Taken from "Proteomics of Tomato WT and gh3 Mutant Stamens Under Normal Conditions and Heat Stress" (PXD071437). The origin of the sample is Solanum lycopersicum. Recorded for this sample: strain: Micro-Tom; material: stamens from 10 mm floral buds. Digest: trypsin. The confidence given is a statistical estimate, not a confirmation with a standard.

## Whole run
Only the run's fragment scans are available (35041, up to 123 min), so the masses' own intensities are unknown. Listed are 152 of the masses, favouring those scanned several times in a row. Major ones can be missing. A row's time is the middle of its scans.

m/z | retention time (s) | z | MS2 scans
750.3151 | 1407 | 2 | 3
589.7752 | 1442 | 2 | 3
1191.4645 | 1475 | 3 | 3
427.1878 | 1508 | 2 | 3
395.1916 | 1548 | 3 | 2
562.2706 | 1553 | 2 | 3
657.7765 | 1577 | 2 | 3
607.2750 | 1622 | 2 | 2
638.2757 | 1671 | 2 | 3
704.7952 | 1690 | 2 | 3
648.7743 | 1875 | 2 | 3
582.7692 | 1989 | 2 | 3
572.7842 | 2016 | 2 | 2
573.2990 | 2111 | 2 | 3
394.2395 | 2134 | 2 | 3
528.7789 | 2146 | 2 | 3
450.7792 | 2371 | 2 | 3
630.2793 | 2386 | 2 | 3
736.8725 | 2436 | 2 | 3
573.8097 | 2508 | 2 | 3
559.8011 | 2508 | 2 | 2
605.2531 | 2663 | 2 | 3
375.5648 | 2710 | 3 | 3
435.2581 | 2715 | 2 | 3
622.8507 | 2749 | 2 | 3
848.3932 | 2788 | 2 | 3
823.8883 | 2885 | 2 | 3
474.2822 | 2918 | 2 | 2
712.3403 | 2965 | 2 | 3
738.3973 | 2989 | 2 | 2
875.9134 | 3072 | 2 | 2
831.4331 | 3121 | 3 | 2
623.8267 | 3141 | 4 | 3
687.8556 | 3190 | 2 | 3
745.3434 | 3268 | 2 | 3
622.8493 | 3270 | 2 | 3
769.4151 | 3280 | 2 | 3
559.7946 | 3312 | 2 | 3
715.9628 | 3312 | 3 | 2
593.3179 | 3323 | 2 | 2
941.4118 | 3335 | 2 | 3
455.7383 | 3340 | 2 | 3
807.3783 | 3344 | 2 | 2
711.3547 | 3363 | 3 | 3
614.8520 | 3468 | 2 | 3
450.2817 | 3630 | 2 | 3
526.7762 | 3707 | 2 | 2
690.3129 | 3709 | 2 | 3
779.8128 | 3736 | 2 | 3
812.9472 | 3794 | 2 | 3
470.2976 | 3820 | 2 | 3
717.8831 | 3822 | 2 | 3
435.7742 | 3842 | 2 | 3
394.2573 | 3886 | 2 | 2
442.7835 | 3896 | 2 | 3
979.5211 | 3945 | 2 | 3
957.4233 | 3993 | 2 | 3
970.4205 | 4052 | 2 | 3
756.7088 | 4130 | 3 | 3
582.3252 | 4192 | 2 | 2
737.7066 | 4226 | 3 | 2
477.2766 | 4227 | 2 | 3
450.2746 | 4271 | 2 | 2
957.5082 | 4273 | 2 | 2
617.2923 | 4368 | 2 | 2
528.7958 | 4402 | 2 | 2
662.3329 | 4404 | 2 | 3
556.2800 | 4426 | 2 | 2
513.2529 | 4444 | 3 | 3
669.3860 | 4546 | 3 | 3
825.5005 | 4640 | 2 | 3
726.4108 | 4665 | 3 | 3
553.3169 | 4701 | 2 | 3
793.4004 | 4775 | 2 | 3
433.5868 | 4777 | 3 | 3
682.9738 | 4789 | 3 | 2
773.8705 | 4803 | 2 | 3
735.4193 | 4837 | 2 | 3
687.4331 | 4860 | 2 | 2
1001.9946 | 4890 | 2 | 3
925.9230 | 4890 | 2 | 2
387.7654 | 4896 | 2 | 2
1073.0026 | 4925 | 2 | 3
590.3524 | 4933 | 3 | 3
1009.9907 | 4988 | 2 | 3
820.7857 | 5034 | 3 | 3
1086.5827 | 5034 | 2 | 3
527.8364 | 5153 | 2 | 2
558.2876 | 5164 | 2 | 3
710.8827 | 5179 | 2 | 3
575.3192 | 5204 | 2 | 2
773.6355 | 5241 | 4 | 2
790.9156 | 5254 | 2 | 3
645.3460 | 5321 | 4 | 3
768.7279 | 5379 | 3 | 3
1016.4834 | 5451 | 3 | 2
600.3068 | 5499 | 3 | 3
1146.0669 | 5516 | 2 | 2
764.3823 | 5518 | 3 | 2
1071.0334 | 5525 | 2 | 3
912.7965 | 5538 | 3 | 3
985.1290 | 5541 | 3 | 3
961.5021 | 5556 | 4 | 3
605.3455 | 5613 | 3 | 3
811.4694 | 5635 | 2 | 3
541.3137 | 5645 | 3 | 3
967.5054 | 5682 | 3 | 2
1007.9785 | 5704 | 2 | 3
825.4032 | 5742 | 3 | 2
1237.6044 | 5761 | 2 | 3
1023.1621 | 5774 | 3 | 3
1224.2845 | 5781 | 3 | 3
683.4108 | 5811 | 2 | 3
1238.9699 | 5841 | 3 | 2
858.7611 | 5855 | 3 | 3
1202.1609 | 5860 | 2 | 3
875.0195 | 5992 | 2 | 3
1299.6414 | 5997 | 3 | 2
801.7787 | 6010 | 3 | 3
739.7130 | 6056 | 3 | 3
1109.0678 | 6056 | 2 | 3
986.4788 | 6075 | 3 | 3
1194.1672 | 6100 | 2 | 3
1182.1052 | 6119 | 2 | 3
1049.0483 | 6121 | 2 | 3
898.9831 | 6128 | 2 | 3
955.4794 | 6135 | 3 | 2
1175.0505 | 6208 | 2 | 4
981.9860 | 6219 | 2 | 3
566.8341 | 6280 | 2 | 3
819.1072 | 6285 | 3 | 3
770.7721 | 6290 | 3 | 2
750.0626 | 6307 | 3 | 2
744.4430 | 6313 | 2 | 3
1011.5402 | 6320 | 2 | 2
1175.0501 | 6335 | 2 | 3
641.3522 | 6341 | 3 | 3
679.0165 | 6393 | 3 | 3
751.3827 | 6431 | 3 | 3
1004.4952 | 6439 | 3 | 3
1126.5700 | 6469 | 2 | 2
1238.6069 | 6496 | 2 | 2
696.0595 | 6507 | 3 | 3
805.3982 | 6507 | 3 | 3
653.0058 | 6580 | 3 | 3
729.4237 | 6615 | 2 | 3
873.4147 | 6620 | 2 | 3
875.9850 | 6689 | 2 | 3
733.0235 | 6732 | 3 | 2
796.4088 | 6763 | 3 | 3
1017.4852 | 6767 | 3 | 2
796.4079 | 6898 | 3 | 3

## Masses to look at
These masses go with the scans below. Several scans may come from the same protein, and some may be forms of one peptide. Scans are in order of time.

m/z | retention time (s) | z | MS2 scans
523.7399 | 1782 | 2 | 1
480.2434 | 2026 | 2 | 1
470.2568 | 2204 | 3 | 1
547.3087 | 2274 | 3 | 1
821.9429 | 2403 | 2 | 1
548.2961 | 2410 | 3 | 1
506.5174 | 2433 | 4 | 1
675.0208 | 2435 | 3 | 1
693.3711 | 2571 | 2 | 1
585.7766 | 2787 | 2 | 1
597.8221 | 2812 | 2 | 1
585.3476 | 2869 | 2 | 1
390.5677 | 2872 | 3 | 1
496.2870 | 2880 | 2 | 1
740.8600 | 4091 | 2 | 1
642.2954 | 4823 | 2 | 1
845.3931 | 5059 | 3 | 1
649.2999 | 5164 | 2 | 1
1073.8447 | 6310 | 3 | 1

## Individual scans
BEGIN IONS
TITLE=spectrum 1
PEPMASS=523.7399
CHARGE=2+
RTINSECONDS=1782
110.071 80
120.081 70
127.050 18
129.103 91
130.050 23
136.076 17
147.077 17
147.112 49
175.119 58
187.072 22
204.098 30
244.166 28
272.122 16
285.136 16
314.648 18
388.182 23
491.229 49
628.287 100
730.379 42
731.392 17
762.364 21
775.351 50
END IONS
Match: GDVFHC(cam)SPK
Reliability: 99%
Alternative assignments: none
Labelled peaks:
  110.071 immonium H
  120.081 immonium F
  129.103 y1-H2O
  147.112 y1
  244.166 y2
  272.122 b3
  285.136 FH internal
  314.648 y5^2
  388.182 y6^2
  491.229 y4
  628.287 y5
  775.351 y6

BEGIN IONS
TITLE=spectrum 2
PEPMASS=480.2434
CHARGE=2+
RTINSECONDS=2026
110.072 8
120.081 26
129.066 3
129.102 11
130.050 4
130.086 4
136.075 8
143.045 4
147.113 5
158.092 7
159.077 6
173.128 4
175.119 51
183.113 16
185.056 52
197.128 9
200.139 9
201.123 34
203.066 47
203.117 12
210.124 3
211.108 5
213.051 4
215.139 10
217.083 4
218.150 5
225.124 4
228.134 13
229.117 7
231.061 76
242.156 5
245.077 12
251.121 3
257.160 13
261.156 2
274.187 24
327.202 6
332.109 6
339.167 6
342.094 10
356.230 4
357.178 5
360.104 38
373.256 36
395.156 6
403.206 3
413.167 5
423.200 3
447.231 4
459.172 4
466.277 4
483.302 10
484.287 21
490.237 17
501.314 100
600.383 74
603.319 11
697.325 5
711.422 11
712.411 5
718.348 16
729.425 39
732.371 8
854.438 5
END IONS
Match: DDEVQVVR
Reliability: 99%
Alternative assignments: none
Labelled peaks:
  158.092 y1-NH3
  175.119 y1
  200.139 VQ-CO internal
  201.123 EV-CO internal
  203.066 a2
  211.108 EV-H2O internal
  213.051 b2-H2O
  217.083 DE-CO internal
  228.134 VQ internal
  229.117 EV internal
  231.061 b2
  245.077 DE internal
  257.160 y2-NH3
  274.187 y2
  327.202 VQV internal
  332.109 a3
  339.167 EVQ-H2O internal
  342.094 b3-H2O
  356.230 y3-NH3
  357.178 EVQ internal
  360.104 b3
  373.256 y3
  459.172 b4
  483.302 y4-H2O
  484.287 y4-NH3
  501.314 y4
  600.383 y5
  711.422 y6-H2O
  729.425 y6

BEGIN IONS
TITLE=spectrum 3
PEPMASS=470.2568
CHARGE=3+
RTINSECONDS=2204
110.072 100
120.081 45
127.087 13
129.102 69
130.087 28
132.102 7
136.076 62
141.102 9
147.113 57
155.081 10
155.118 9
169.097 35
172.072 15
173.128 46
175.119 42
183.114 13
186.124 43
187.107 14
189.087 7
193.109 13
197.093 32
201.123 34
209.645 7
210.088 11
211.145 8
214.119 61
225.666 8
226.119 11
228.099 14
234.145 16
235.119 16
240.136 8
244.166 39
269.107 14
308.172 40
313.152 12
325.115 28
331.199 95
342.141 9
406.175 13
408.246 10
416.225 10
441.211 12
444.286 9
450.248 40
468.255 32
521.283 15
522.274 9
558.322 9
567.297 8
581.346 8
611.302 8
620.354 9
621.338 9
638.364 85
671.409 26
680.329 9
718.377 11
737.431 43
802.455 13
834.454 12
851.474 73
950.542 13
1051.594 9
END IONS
Match: VNGSTVNVGIHPSK
Reliability: 99%
Alternative assignments: none
Labelled peaks:
  110.072 immonium H
  129.102 y1-H2O
  130.087 y1-NH3
  147.113 y1
  172.072 NG internal
  173.128 TV-CO internal
  183.114 TV-H2O internal
  186.124 a2
  189.087 ST internal
  197.093 b2-NH3
  201.123 TV internal
  214.119 b2
  226.119 y4-NH3^2
  234.145 y2
  235.119 HP internal
  308.172 GIH internal
  331.199 y3
  441.211 b5-H2O
  450.248 y4-H2O
  468.255 y4
  581.346 y5
  620.354 y6-H2O
  621.338 y6-NH3
  638.364 y6
  737.431 y7
  834.454 y8-NH3
  851.474 y8
  950.542 y9
  1051.594 y10

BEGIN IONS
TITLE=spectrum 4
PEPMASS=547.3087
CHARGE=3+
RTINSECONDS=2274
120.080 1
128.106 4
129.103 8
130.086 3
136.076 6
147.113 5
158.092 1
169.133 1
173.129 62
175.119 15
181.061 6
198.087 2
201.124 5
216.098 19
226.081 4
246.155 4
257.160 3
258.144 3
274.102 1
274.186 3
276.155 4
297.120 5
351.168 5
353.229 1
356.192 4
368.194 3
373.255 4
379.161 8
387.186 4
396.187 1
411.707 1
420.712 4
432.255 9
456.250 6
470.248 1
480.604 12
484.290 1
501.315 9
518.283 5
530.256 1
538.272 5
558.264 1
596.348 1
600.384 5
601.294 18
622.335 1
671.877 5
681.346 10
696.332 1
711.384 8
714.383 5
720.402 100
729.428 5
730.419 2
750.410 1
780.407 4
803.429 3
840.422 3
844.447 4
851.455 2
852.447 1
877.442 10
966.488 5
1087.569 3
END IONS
Compared with scan 2, the neutral mass is about 680.43 Da heavier. Shared peaks include scan 2's y1, y2, y3, y4, y5 and y6.
Match: SIPVRKDDEVQVVR
Reliability: 99%
Alternative assignments: none
Labelled peaks:
  158.092 y1-NH3
  173.129 a2
  175.119 y1
  201.124 b2
  257.160 y2-NH3
  274.186 y2
  353.229 PVR internal
  373.255 y3
  456.250 b8^2
  480.604 y12^3
  484.290 y4-NH3
  501.315 y4
  596.348 PVRKD internal
  600.384 y5
  622.335 y10^2
  671.877 y11^2
  711.384 y12-H2O^2
  720.402 y12^2
  729.428 y6
  844.447 y7
  1087.569 y9
Further peaks fit a co-eluting peptide: SQYIPEEAR, 2+, precursor 546.77. Ions: b2 216.098, y2 246.155, b3 379.161, y5 601.294, y6 714.383, y7 877.442

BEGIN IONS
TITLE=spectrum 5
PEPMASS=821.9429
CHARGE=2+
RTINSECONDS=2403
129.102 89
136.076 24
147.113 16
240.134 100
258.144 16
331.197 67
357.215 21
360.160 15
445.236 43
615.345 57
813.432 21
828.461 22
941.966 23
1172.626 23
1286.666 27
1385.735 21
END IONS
Match: EKVNGSTVNVGINPSK
Reliability: 99%
Alternative assignments: none
Labelled peaks:
  129.102 y1-H2O
  147.113 y1
  240.134 b2-H2O
  258.144 b2
  331.197 y3
  357.215 b3
  445.236 y4
  615.345 y6
  813.432 p-NH3^2
  828.461 y8
  1172.626 y12
  1286.666 y13
  1385.735 y14

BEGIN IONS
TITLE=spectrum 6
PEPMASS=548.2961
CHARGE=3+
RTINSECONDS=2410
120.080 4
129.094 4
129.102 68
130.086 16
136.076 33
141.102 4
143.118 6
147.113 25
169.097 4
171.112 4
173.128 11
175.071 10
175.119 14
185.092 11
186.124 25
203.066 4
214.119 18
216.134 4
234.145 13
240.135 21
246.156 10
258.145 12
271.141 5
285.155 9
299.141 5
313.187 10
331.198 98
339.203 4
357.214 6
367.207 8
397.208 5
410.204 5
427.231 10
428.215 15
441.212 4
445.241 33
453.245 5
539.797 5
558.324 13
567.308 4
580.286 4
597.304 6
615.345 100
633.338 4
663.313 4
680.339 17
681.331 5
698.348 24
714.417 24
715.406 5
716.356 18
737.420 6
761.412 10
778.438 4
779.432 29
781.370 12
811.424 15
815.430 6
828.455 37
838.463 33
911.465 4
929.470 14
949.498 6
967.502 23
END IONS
The same neutral mass as scan 5, at another charge and at about the same time. The peaks in common include that scan's b2, b3, y1, y3, y4, y6 and y8.
Match: EKVNGSTVNVGINPSK
Reliability: 99%
Alternative assignments: none
Labelled peaks:
  129.102 y1-H2O
  130.086 y1-NH3
  143.118 GI-CO internal
  147.113 y1
  171.112 GI internal
  185.092 PS internal
  214.119 y4-H2O^2
  216.134 y2-H2O
  234.145 y2
  240.135 b2-H2O
  258.145 b2
  271.141 VNG internal
  285.155 GIN internal
  313.187 y3-H2O
  331.198 y3
  339.203 b3-H2O
  357.214 b3
  427.231 y4-H2O
  428.215 y4-NH3
  445.241 y4
  453.245 b4-H2O
  558.324 y5
  597.304 b6-H2O
  615.345 y6
  698.348 b7-H2O
  714.417 y7
  716.356 b7
  811.424 y8-NH3
  815.430 b8
  828.455 y8
  911.465 b9-H2O
  929.470 b9

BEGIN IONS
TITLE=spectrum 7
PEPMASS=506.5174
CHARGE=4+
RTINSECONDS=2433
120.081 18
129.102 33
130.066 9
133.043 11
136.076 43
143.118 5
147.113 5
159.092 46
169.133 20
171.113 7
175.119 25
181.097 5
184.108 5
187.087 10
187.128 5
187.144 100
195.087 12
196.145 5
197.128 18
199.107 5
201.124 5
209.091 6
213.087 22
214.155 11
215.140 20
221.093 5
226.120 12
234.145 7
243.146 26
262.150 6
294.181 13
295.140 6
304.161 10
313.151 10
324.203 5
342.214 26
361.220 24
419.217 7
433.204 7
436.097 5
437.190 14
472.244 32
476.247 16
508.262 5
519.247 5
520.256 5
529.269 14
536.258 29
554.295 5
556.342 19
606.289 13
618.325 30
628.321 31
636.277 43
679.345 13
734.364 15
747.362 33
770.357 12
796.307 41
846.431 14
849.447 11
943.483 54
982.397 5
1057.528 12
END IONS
Match: TLNKVPDPTNPVEGKEER
Reliability: 99%
Alternative assignments: none
Labelled peaks:
  171.113 PT-CO internal
  175.119 y1
  181.097 PT-H2O internal
  187.144 a2
  197.128 b2-H2O
  199.107 PT internal
  213.087 PD internal
  215.140 b2
  243.146 NK internal
  295.140 PTN-H2O internal
  304.161 y2
  313.151 PTN internal
  342.214 NKV internal
  419.217 y11^3
  433.204 y3
  472.244 y8^2
  520.256 y9-H2O^2
  529.269 y9^2
  556.342 b5
  618.325 y5
  628.321 y11^2
  734.364 y13^2
  747.362 y6
  846.431 y7
  943.483 y8
  1057.528 y9

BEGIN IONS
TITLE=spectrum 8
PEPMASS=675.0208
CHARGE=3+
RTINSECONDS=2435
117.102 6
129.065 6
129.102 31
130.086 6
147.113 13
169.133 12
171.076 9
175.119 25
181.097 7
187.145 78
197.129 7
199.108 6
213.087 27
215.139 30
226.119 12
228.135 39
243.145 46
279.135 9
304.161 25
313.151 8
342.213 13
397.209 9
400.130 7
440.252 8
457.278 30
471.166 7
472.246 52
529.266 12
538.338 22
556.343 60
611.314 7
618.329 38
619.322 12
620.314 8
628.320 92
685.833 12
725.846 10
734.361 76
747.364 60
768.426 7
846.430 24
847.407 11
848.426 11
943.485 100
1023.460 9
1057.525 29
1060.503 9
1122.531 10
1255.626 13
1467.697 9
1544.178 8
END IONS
The same neutral mass as scan 7, in a different charge state and at about the same time. Shared peaks include scan 7's y6, y7, y8, y8^2, y9, y9^2, y11^2 and y13^2.
Match: TLNKVPDPTNPVEGKEER
Reliability: 99%
Alternative assignments: none
Labelled peaks:
  175.119 y1
  181.097 PT-H2O internal
  187.145 a2
  197.129 b2-H2O
  199.108 PT internal
  213.087 PD internal
  215.139 b2
  228.135 LN internal
  243.145 NK internal
  304.161 y2
  313.151 PTN internal
  342.213 NKV internal
  440.252 b4-NH3
  457.278 b4
  472.246 y8^2
  529.266 y9^2
  538.338 b5-H2O
  556.343 b5
  618.329 y5
  628.320 y11^2
  685.833 y12^2
  725.846 y13-NH3^2
  734.361 y13^2
  747.364 y6
  768.426 b7
  846.430 y7
  943.485 y8
  1057.525 y9
  1255.626 y11
  1467.697 y13

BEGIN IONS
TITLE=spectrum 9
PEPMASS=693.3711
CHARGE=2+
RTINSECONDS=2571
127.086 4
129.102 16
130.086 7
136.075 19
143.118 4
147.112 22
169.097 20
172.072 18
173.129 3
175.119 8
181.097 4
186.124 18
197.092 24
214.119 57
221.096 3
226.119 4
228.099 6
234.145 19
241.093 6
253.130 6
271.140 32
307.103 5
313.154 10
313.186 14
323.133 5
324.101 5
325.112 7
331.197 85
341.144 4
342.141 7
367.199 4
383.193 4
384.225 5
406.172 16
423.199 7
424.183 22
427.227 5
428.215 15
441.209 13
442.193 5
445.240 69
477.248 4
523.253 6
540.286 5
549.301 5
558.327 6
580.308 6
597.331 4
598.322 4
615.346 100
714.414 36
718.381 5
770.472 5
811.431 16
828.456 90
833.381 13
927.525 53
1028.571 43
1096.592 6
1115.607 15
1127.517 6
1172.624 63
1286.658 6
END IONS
Relative to scan 6, this peptide measures about 257.14 Da lighter. Recurring here: scan 6's y1, y2, y3, y4, y5, y6, y7 and y8.
Match: VNGSTVNVGINPSK
Reliability: 99%
Alternative assignments: none
Labelled peaks:
  129.102 y1-H2O
  130.086 y1-NH3
  147.112 y1
  172.072 NG internal
  186.124 a2
  197.092 b2-NH3
  214.119 b2
  234.145 y2
  253.130 b3-H2O
  271.140 b3
  313.186 y3-H2O
  331.197 y3
  341.144 b4-NH3
  384.225 NVGI internal
  427.227 y4-H2O
  428.215 y4-NH3
  441.209 b5-H2O
  442.193 b5-NH3
  445.240 y4
  549.301 y11-H2O^2
  558.327 y5
  597.331 y6-H2O
  598.322 y6-NH3
  615.346 y6
  714.414 y7
  811.431 y8-NH3
  828.456 y8
  927.525 y9
  1028.571 y10
  1115.607 y11
  1172.624 y12
  1286.658 y13

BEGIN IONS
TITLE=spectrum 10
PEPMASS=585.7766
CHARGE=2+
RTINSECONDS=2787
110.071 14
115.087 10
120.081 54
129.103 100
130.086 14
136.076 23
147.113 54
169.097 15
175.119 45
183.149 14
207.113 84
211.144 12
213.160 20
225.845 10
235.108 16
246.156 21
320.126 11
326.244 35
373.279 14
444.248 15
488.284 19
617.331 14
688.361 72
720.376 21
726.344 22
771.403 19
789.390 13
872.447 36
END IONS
Match: SFTM(ox)AELEAR
Reliability: 99%
Alternative assignments: none
Labelled peaks:
  120.081 immonium F
  175.119 y1
  207.113 a2
  235.108 b2
  246.156 y2
  320.126 TM(ox)A internal
  488.284 y4
  617.331 y5
  688.361 y6
  771.403 y7-CH4SO
  872.447 y8-CH4SO

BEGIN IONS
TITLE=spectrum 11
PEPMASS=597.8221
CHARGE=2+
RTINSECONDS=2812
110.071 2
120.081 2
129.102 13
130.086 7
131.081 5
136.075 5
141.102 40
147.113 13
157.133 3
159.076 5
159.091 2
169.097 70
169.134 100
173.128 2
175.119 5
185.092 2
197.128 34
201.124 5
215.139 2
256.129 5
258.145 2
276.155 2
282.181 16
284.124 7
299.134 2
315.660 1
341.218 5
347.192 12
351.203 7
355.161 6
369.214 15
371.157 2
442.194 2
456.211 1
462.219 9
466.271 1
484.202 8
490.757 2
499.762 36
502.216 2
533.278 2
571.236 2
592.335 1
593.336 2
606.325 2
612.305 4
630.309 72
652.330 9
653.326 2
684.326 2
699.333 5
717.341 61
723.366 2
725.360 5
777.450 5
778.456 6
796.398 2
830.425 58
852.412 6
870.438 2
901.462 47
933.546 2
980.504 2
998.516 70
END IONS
Match: no confident match

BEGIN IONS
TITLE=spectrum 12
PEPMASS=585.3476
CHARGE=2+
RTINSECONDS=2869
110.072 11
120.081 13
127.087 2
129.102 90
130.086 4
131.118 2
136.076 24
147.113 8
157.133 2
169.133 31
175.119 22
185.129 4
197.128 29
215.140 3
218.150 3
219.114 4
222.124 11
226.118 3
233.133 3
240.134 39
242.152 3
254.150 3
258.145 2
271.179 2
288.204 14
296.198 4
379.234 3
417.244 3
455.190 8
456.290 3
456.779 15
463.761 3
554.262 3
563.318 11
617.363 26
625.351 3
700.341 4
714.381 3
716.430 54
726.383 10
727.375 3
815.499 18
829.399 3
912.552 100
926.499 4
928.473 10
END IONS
Match: EKPVVTVELR
Reliability: 99%
Alternative assignments: none
Labelled peaks:
  169.133 PV-CO internal
  175.119 y1
  197.128 PV internal
  240.134 b2-H2O
  258.145 b2
  271.179 y2-NH3
  288.204 y2
  296.198 PVV internal
  417.244 y3
  456.779 y8^2
  617.363 y5
  716.430 y6
  815.499 y7
  912.552 y8

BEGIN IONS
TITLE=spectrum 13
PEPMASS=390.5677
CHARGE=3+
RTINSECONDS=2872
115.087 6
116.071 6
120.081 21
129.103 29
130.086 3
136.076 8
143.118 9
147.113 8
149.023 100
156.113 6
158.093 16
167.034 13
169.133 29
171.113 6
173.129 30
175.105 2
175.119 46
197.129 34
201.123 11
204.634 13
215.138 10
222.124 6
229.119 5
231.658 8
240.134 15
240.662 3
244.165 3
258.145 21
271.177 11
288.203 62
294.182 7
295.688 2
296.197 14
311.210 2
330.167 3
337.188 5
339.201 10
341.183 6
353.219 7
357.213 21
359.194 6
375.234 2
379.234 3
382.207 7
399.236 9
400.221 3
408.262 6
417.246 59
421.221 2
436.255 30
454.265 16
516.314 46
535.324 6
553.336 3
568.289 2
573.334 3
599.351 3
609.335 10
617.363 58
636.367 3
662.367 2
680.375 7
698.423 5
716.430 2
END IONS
The same neutral mass as scan 12, at another charge and at about the same time. The peaks in common include that scan's b2, y1, y2, y3, y5 and y6.
Match: EKPVVTVELR
Reliability: 99%
Alternative assignments: none
Labelled peaks:
  158.093 y1-NH3
  169.133 PV-CO internal
  173.129 VT-CO internal
  175.119 y1
  197.129 PV internal
  201.123 VT internal
  229.119 VE internal
  240.134 b2-H2O
  258.145 b2
  271.177 y2-NH3
  288.203 y2
  296.197 PVV internal
  330.167 TVE internal
  337.188 b3-H2O
  399.236 y3-H2O
  400.221 y3-NH3
  417.246 y3
  436.255 b4-H2O
  454.265 b4
  516.314 y4
  535.324 b5-H2O
  553.336 b5
  599.351 y5-H2O
  617.363 y5
  636.367 b6-H2O
  698.423 y6-H2O
  716.430 y6

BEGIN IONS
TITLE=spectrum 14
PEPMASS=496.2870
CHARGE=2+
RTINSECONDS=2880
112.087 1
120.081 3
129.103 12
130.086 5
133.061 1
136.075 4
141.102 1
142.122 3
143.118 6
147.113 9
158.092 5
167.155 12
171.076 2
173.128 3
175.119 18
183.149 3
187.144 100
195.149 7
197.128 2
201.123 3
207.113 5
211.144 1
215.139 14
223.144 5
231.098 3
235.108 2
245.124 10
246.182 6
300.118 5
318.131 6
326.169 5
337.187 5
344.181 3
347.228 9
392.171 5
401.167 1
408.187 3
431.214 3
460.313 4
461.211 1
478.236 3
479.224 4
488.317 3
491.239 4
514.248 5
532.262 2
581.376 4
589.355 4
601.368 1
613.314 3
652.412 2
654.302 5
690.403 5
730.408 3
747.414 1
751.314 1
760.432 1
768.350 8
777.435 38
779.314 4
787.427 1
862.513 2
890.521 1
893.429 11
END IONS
Match: TLSTELTVK
Reliability: 99%
Alternative assignments: none
Labelled peaks:
  129.103 y1-H2O
  130.086 y1-NH3
  147.113 y1
  173.128 LS-CO internal
  187.144 a2
  197.128 b2-H2O
  201.123 LS internal
  215.139 b2
  231.098 TE internal
  246.182 y2
  300.118 STE-H2O internal
  318.131 STE internal
  326.169 TEL-H2O internal
  344.181 TEL internal
  347.228 y3
  431.214 LSTE internal
  460.313 y4
  514.248 b5-H2O
  532.262 b5
  589.355 y5
  690.403 y6
  777.435 y7
  890.521 y8

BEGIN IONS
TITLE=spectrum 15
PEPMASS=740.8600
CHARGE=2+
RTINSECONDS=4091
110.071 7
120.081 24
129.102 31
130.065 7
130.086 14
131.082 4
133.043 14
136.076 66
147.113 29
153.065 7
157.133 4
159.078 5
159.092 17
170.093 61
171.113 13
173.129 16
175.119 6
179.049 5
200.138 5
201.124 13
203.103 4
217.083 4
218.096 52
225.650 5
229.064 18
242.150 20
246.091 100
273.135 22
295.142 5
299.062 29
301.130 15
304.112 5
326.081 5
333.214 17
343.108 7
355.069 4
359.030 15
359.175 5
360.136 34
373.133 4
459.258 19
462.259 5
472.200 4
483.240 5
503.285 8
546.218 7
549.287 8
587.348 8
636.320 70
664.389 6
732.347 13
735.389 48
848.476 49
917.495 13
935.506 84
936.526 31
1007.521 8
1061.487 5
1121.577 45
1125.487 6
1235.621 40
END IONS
Match: NMNWSLVSSESVK
Reliability: 99%
Alternative assignments: none
Labelled peaks:
  129.102 y1-H2O
  130.086 y1-NH3
  147.113 y1
  159.092 immonium W
  173.129 SL-CO internal
  201.124 SL internal
  217.083 SE internal
  218.096 a2
  229.064 b2-NH3
  246.091 b2
  273.135 NW-CO internal
  301.130 NW internal
  304.112 SSE internal
  333.214 y3
  343.108 b3-NH3
  360.136 b3
  459.258 y9-H2O^2
  462.259 y4
  546.218 b4
  549.287 y5
  636.320 y6
  732.347 p-NH3^2
  735.389 y7
  848.476 y8
  917.495 y9-H2O
  935.506 y9
  1121.577 y10
  1235.621 y11

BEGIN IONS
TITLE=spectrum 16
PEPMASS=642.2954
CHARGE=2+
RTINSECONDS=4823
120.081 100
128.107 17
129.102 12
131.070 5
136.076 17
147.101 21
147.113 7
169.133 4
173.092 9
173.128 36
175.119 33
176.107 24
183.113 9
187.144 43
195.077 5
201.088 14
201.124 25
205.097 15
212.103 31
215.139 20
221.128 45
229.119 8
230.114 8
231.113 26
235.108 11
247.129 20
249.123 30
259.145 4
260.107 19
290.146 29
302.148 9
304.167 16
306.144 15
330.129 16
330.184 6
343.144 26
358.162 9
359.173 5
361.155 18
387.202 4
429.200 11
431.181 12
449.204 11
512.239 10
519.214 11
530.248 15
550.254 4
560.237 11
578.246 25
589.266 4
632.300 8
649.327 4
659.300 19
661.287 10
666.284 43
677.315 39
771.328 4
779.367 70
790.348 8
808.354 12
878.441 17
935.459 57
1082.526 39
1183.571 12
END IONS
Match: FTAEEVMQTID
Reliability: 99%
Alternative assignments: none
Labelled peaks:
  120.081 immonium F
  221.128 a2
  229.119 y2-H2O
  231.113 b2-H2O
  247.129 y2
  249.123 b2
  302.148 b3-H2O
  330.129 AEE internal
  343.144 MQT-H2O internal
  358.162 EEV internal
  359.173 VMQ internal
  361.155 MQT internal
  429.200 AEEV internal
  449.204 b4
  550.254 a5
  560.237 b5-H2O
  578.246 b5
  589.266 y5-H2O
  659.300 b6-H2O
  677.315 b6
  790.348 b7-H2O
  808.354 b7
Further peaks fit a co-eluting peptide: VTFGVLFNDDR, 2+, precursor 641.82. Ions: y1 175.119, b2 201.124, y2 290.146, y4 519.214, y5 666.284, y6 779.367, y7 878.441, y8 935.459, y9 1082.526, y10 1183.571

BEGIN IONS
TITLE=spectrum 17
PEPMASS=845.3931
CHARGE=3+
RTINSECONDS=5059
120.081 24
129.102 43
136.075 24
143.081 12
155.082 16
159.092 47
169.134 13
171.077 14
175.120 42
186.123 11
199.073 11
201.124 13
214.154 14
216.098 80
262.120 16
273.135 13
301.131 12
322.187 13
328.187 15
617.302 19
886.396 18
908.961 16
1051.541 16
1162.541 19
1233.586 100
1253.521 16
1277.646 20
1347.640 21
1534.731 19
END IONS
Match: NTNWSDAVLWNPHLTMEQSYK
Reliability: 90%
Alternative assignments: none
Labelled peaks:
  129.102 y1-H2O
  136.075 immonium Y
  159.092 immonium W
  199.073 b2-NH3
  216.098 b2
  273.135 NW-CO internal
  301.131 NW internal
  617.302 y10^2
  886.396 y7
  908.961 y15^2
  1233.586 y10
  1347.640 y11

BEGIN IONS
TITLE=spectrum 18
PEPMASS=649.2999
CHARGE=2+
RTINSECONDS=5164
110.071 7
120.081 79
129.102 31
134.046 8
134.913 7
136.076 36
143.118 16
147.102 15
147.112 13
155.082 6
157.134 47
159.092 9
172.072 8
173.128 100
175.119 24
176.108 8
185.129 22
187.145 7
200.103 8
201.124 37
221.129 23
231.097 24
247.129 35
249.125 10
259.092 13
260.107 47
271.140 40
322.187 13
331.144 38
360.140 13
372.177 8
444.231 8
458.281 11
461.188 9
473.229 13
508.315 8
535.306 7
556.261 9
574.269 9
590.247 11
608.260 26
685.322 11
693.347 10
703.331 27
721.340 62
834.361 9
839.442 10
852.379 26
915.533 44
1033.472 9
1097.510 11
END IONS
Match: FTTEEIMQAID
Reliability: 85%
Alternative assignments: none
Labelled peaks:
  120.081 immonium F
  134.046 y1
  221.129 a2
  247.129 y2
  249.125 b2
  331.144 MQA internal
  360.140 TEE internal
  372.177 EEI internal
  444.231 IMQA internal
  461.188 TTEE internal
  473.229 TEEI internal
  590.247 b5-H2O
  608.260 b5
  693.347 a6
  703.331 b6-H2O
  721.340 b6
  834.361 b7-H2O
  852.379 b7
  1033.472 b9-H2O

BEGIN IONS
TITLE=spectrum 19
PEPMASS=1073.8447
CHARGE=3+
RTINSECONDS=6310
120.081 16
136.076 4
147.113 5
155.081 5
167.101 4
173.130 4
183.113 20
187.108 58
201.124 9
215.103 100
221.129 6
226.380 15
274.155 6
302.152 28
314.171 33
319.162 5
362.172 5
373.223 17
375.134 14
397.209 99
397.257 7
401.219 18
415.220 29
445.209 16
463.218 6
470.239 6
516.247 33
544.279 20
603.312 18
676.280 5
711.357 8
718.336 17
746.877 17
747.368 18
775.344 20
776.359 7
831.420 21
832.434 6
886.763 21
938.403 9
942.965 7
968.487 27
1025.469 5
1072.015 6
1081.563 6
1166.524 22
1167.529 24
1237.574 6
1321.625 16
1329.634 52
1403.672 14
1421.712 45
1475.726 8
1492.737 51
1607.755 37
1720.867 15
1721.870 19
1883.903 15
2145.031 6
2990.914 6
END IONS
Match: DVVTFPGFVDC(cam)VYLDAPNELHLDNGLGDK
Reliability: 99%
Alternative assignments: none
Labelled peaks:
  120.081 immonium F
  136.076 immonium Y
  147.113 y1
  155.081 PG internal
  173.130 VT-CO internal
  183.113 VT-H2O internal
  187.108 a2
  201.124 VT internal
  215.103 b2
  302.152 FPG internal
  314.171 b3
  319.162 y3
  362.172 FVD internal
  375.134 VDC(cam) internal
  397.209 b4-H2O
  401.219 PGFV internal
  415.220 b4
  463.218 YLDA internal
  516.247 PGFVD internal
  544.279 b5-H2O
  603.312 y6
  676.280 PGFVDC(cam) internal
  711.357 y13^2
  718.336 y7
  746.877 y14^2
  831.420 y8
  968.487 y9
  1072.015 y19^2
  1081.563 y10
  1237.574 b11
  1329.634 y24^2
  1403.672 y13-H2O
  1421.712 y13
  1475.726 y14-NH3
  1492.737 y14
  1607.755 y15
  1720.867 y16
  1721.870 y16+i
  1883.903 y17

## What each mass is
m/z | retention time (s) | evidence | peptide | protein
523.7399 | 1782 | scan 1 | GDVFHC(cam)SPK | Clp R domain-containing protein (A0A3Q7IPI3)
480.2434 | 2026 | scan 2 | DDEVQVVR | KOW domain-containing protein (A0A3Q7G5V9)
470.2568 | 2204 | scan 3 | VNGSTVNVGIHPSK | a variant or close relative of KOW domain-containing protein (A0A3Q7G5V9)
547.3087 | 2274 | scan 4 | SIPVRKDDEVQVVR | KOW domain-containing protein (A0A3Q7G5V9)
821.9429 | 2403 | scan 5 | EKVNGSTVNVGINPSK | KOW domain-containing protein (A0A3Q7G5V9)
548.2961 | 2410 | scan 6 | EKVNGSTVNVGINPSK | KOW domain-containing protein (A0A3Q7G5V9)
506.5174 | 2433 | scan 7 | TLNKVPDPTNPVEGKEER | glucose-6-phosphate 1-epimerase (A0A3Q7F7C5)
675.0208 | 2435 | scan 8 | TLNKVPDPTNPVEGKEER | glucose-6-phosphate 1-epimerase (A0A3Q7F7C5)
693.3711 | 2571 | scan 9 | VNGSTVNVGINPSK | KOW domain-containing protein (A0A3Q7G5V9)
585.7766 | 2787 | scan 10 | SFTM(ox)AELEAR | Clp R domain-containing protein (A0A3Q7IPI3)
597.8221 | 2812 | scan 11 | not assigned | -
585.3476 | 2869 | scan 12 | EKPVVTVELR | glucose-6-phosphate 1-epimerase (A0A3Q7F7C5)
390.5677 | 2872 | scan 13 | EKPVVTVELR | glucose-6-phosphate 1-epimerase (A0A3Q7F7C5)
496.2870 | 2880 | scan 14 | TLSTELTVK | glucose-6-phosphate 1-epimerase (A0A3Q7F7C5)
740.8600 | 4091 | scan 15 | NMNWSLVSSESVK | glucose-6-phosphate 1-epimerase (A0A3Q7F7C5)
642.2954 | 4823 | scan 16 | FTAEEVMQTID | KOW domain-containing protein (A0A3Q7G5V9)
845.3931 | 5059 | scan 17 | NTNWSDAVLWNPHLTMEQSYK | glucose-6-phosphate 1-epimerase (A0A3Q7F7C5)
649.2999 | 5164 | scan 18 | FTTEEIMQAID | a variant or close relative of KOW domain-containing protein (A0A3Q7G5V9)
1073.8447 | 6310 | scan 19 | DVVTFPGFVDC(cam)VYLDAPNELHLDNGLGDK | glucose-6-phosphate 1-epimerase (A0A3Q7F7C5)

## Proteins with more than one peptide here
- Scans 1 and 10: 2 peptides of Clp R domain-containing protein (LOC101260161, A0A3Q7IPI3). These scans cover residues 99-108 and 157-165 of its 239 residues.
- Scans 2, 3, 4, 5, 6, 9, 16 and 18: 7 peptides of KOW domain-containing protein (LOC101267290, A0A3Q7G5V9) or of its close relatives.
- Scans 7, 8, 12, 13, 14, 15, 17 and 19: 6 peptides of glucose-6-phosphate 1-epimerase (LOC101263563, A0A3Q7F7C5). These scans cover residues 112-134, 159-167, 201-247 and 252-272 of its 302 residues.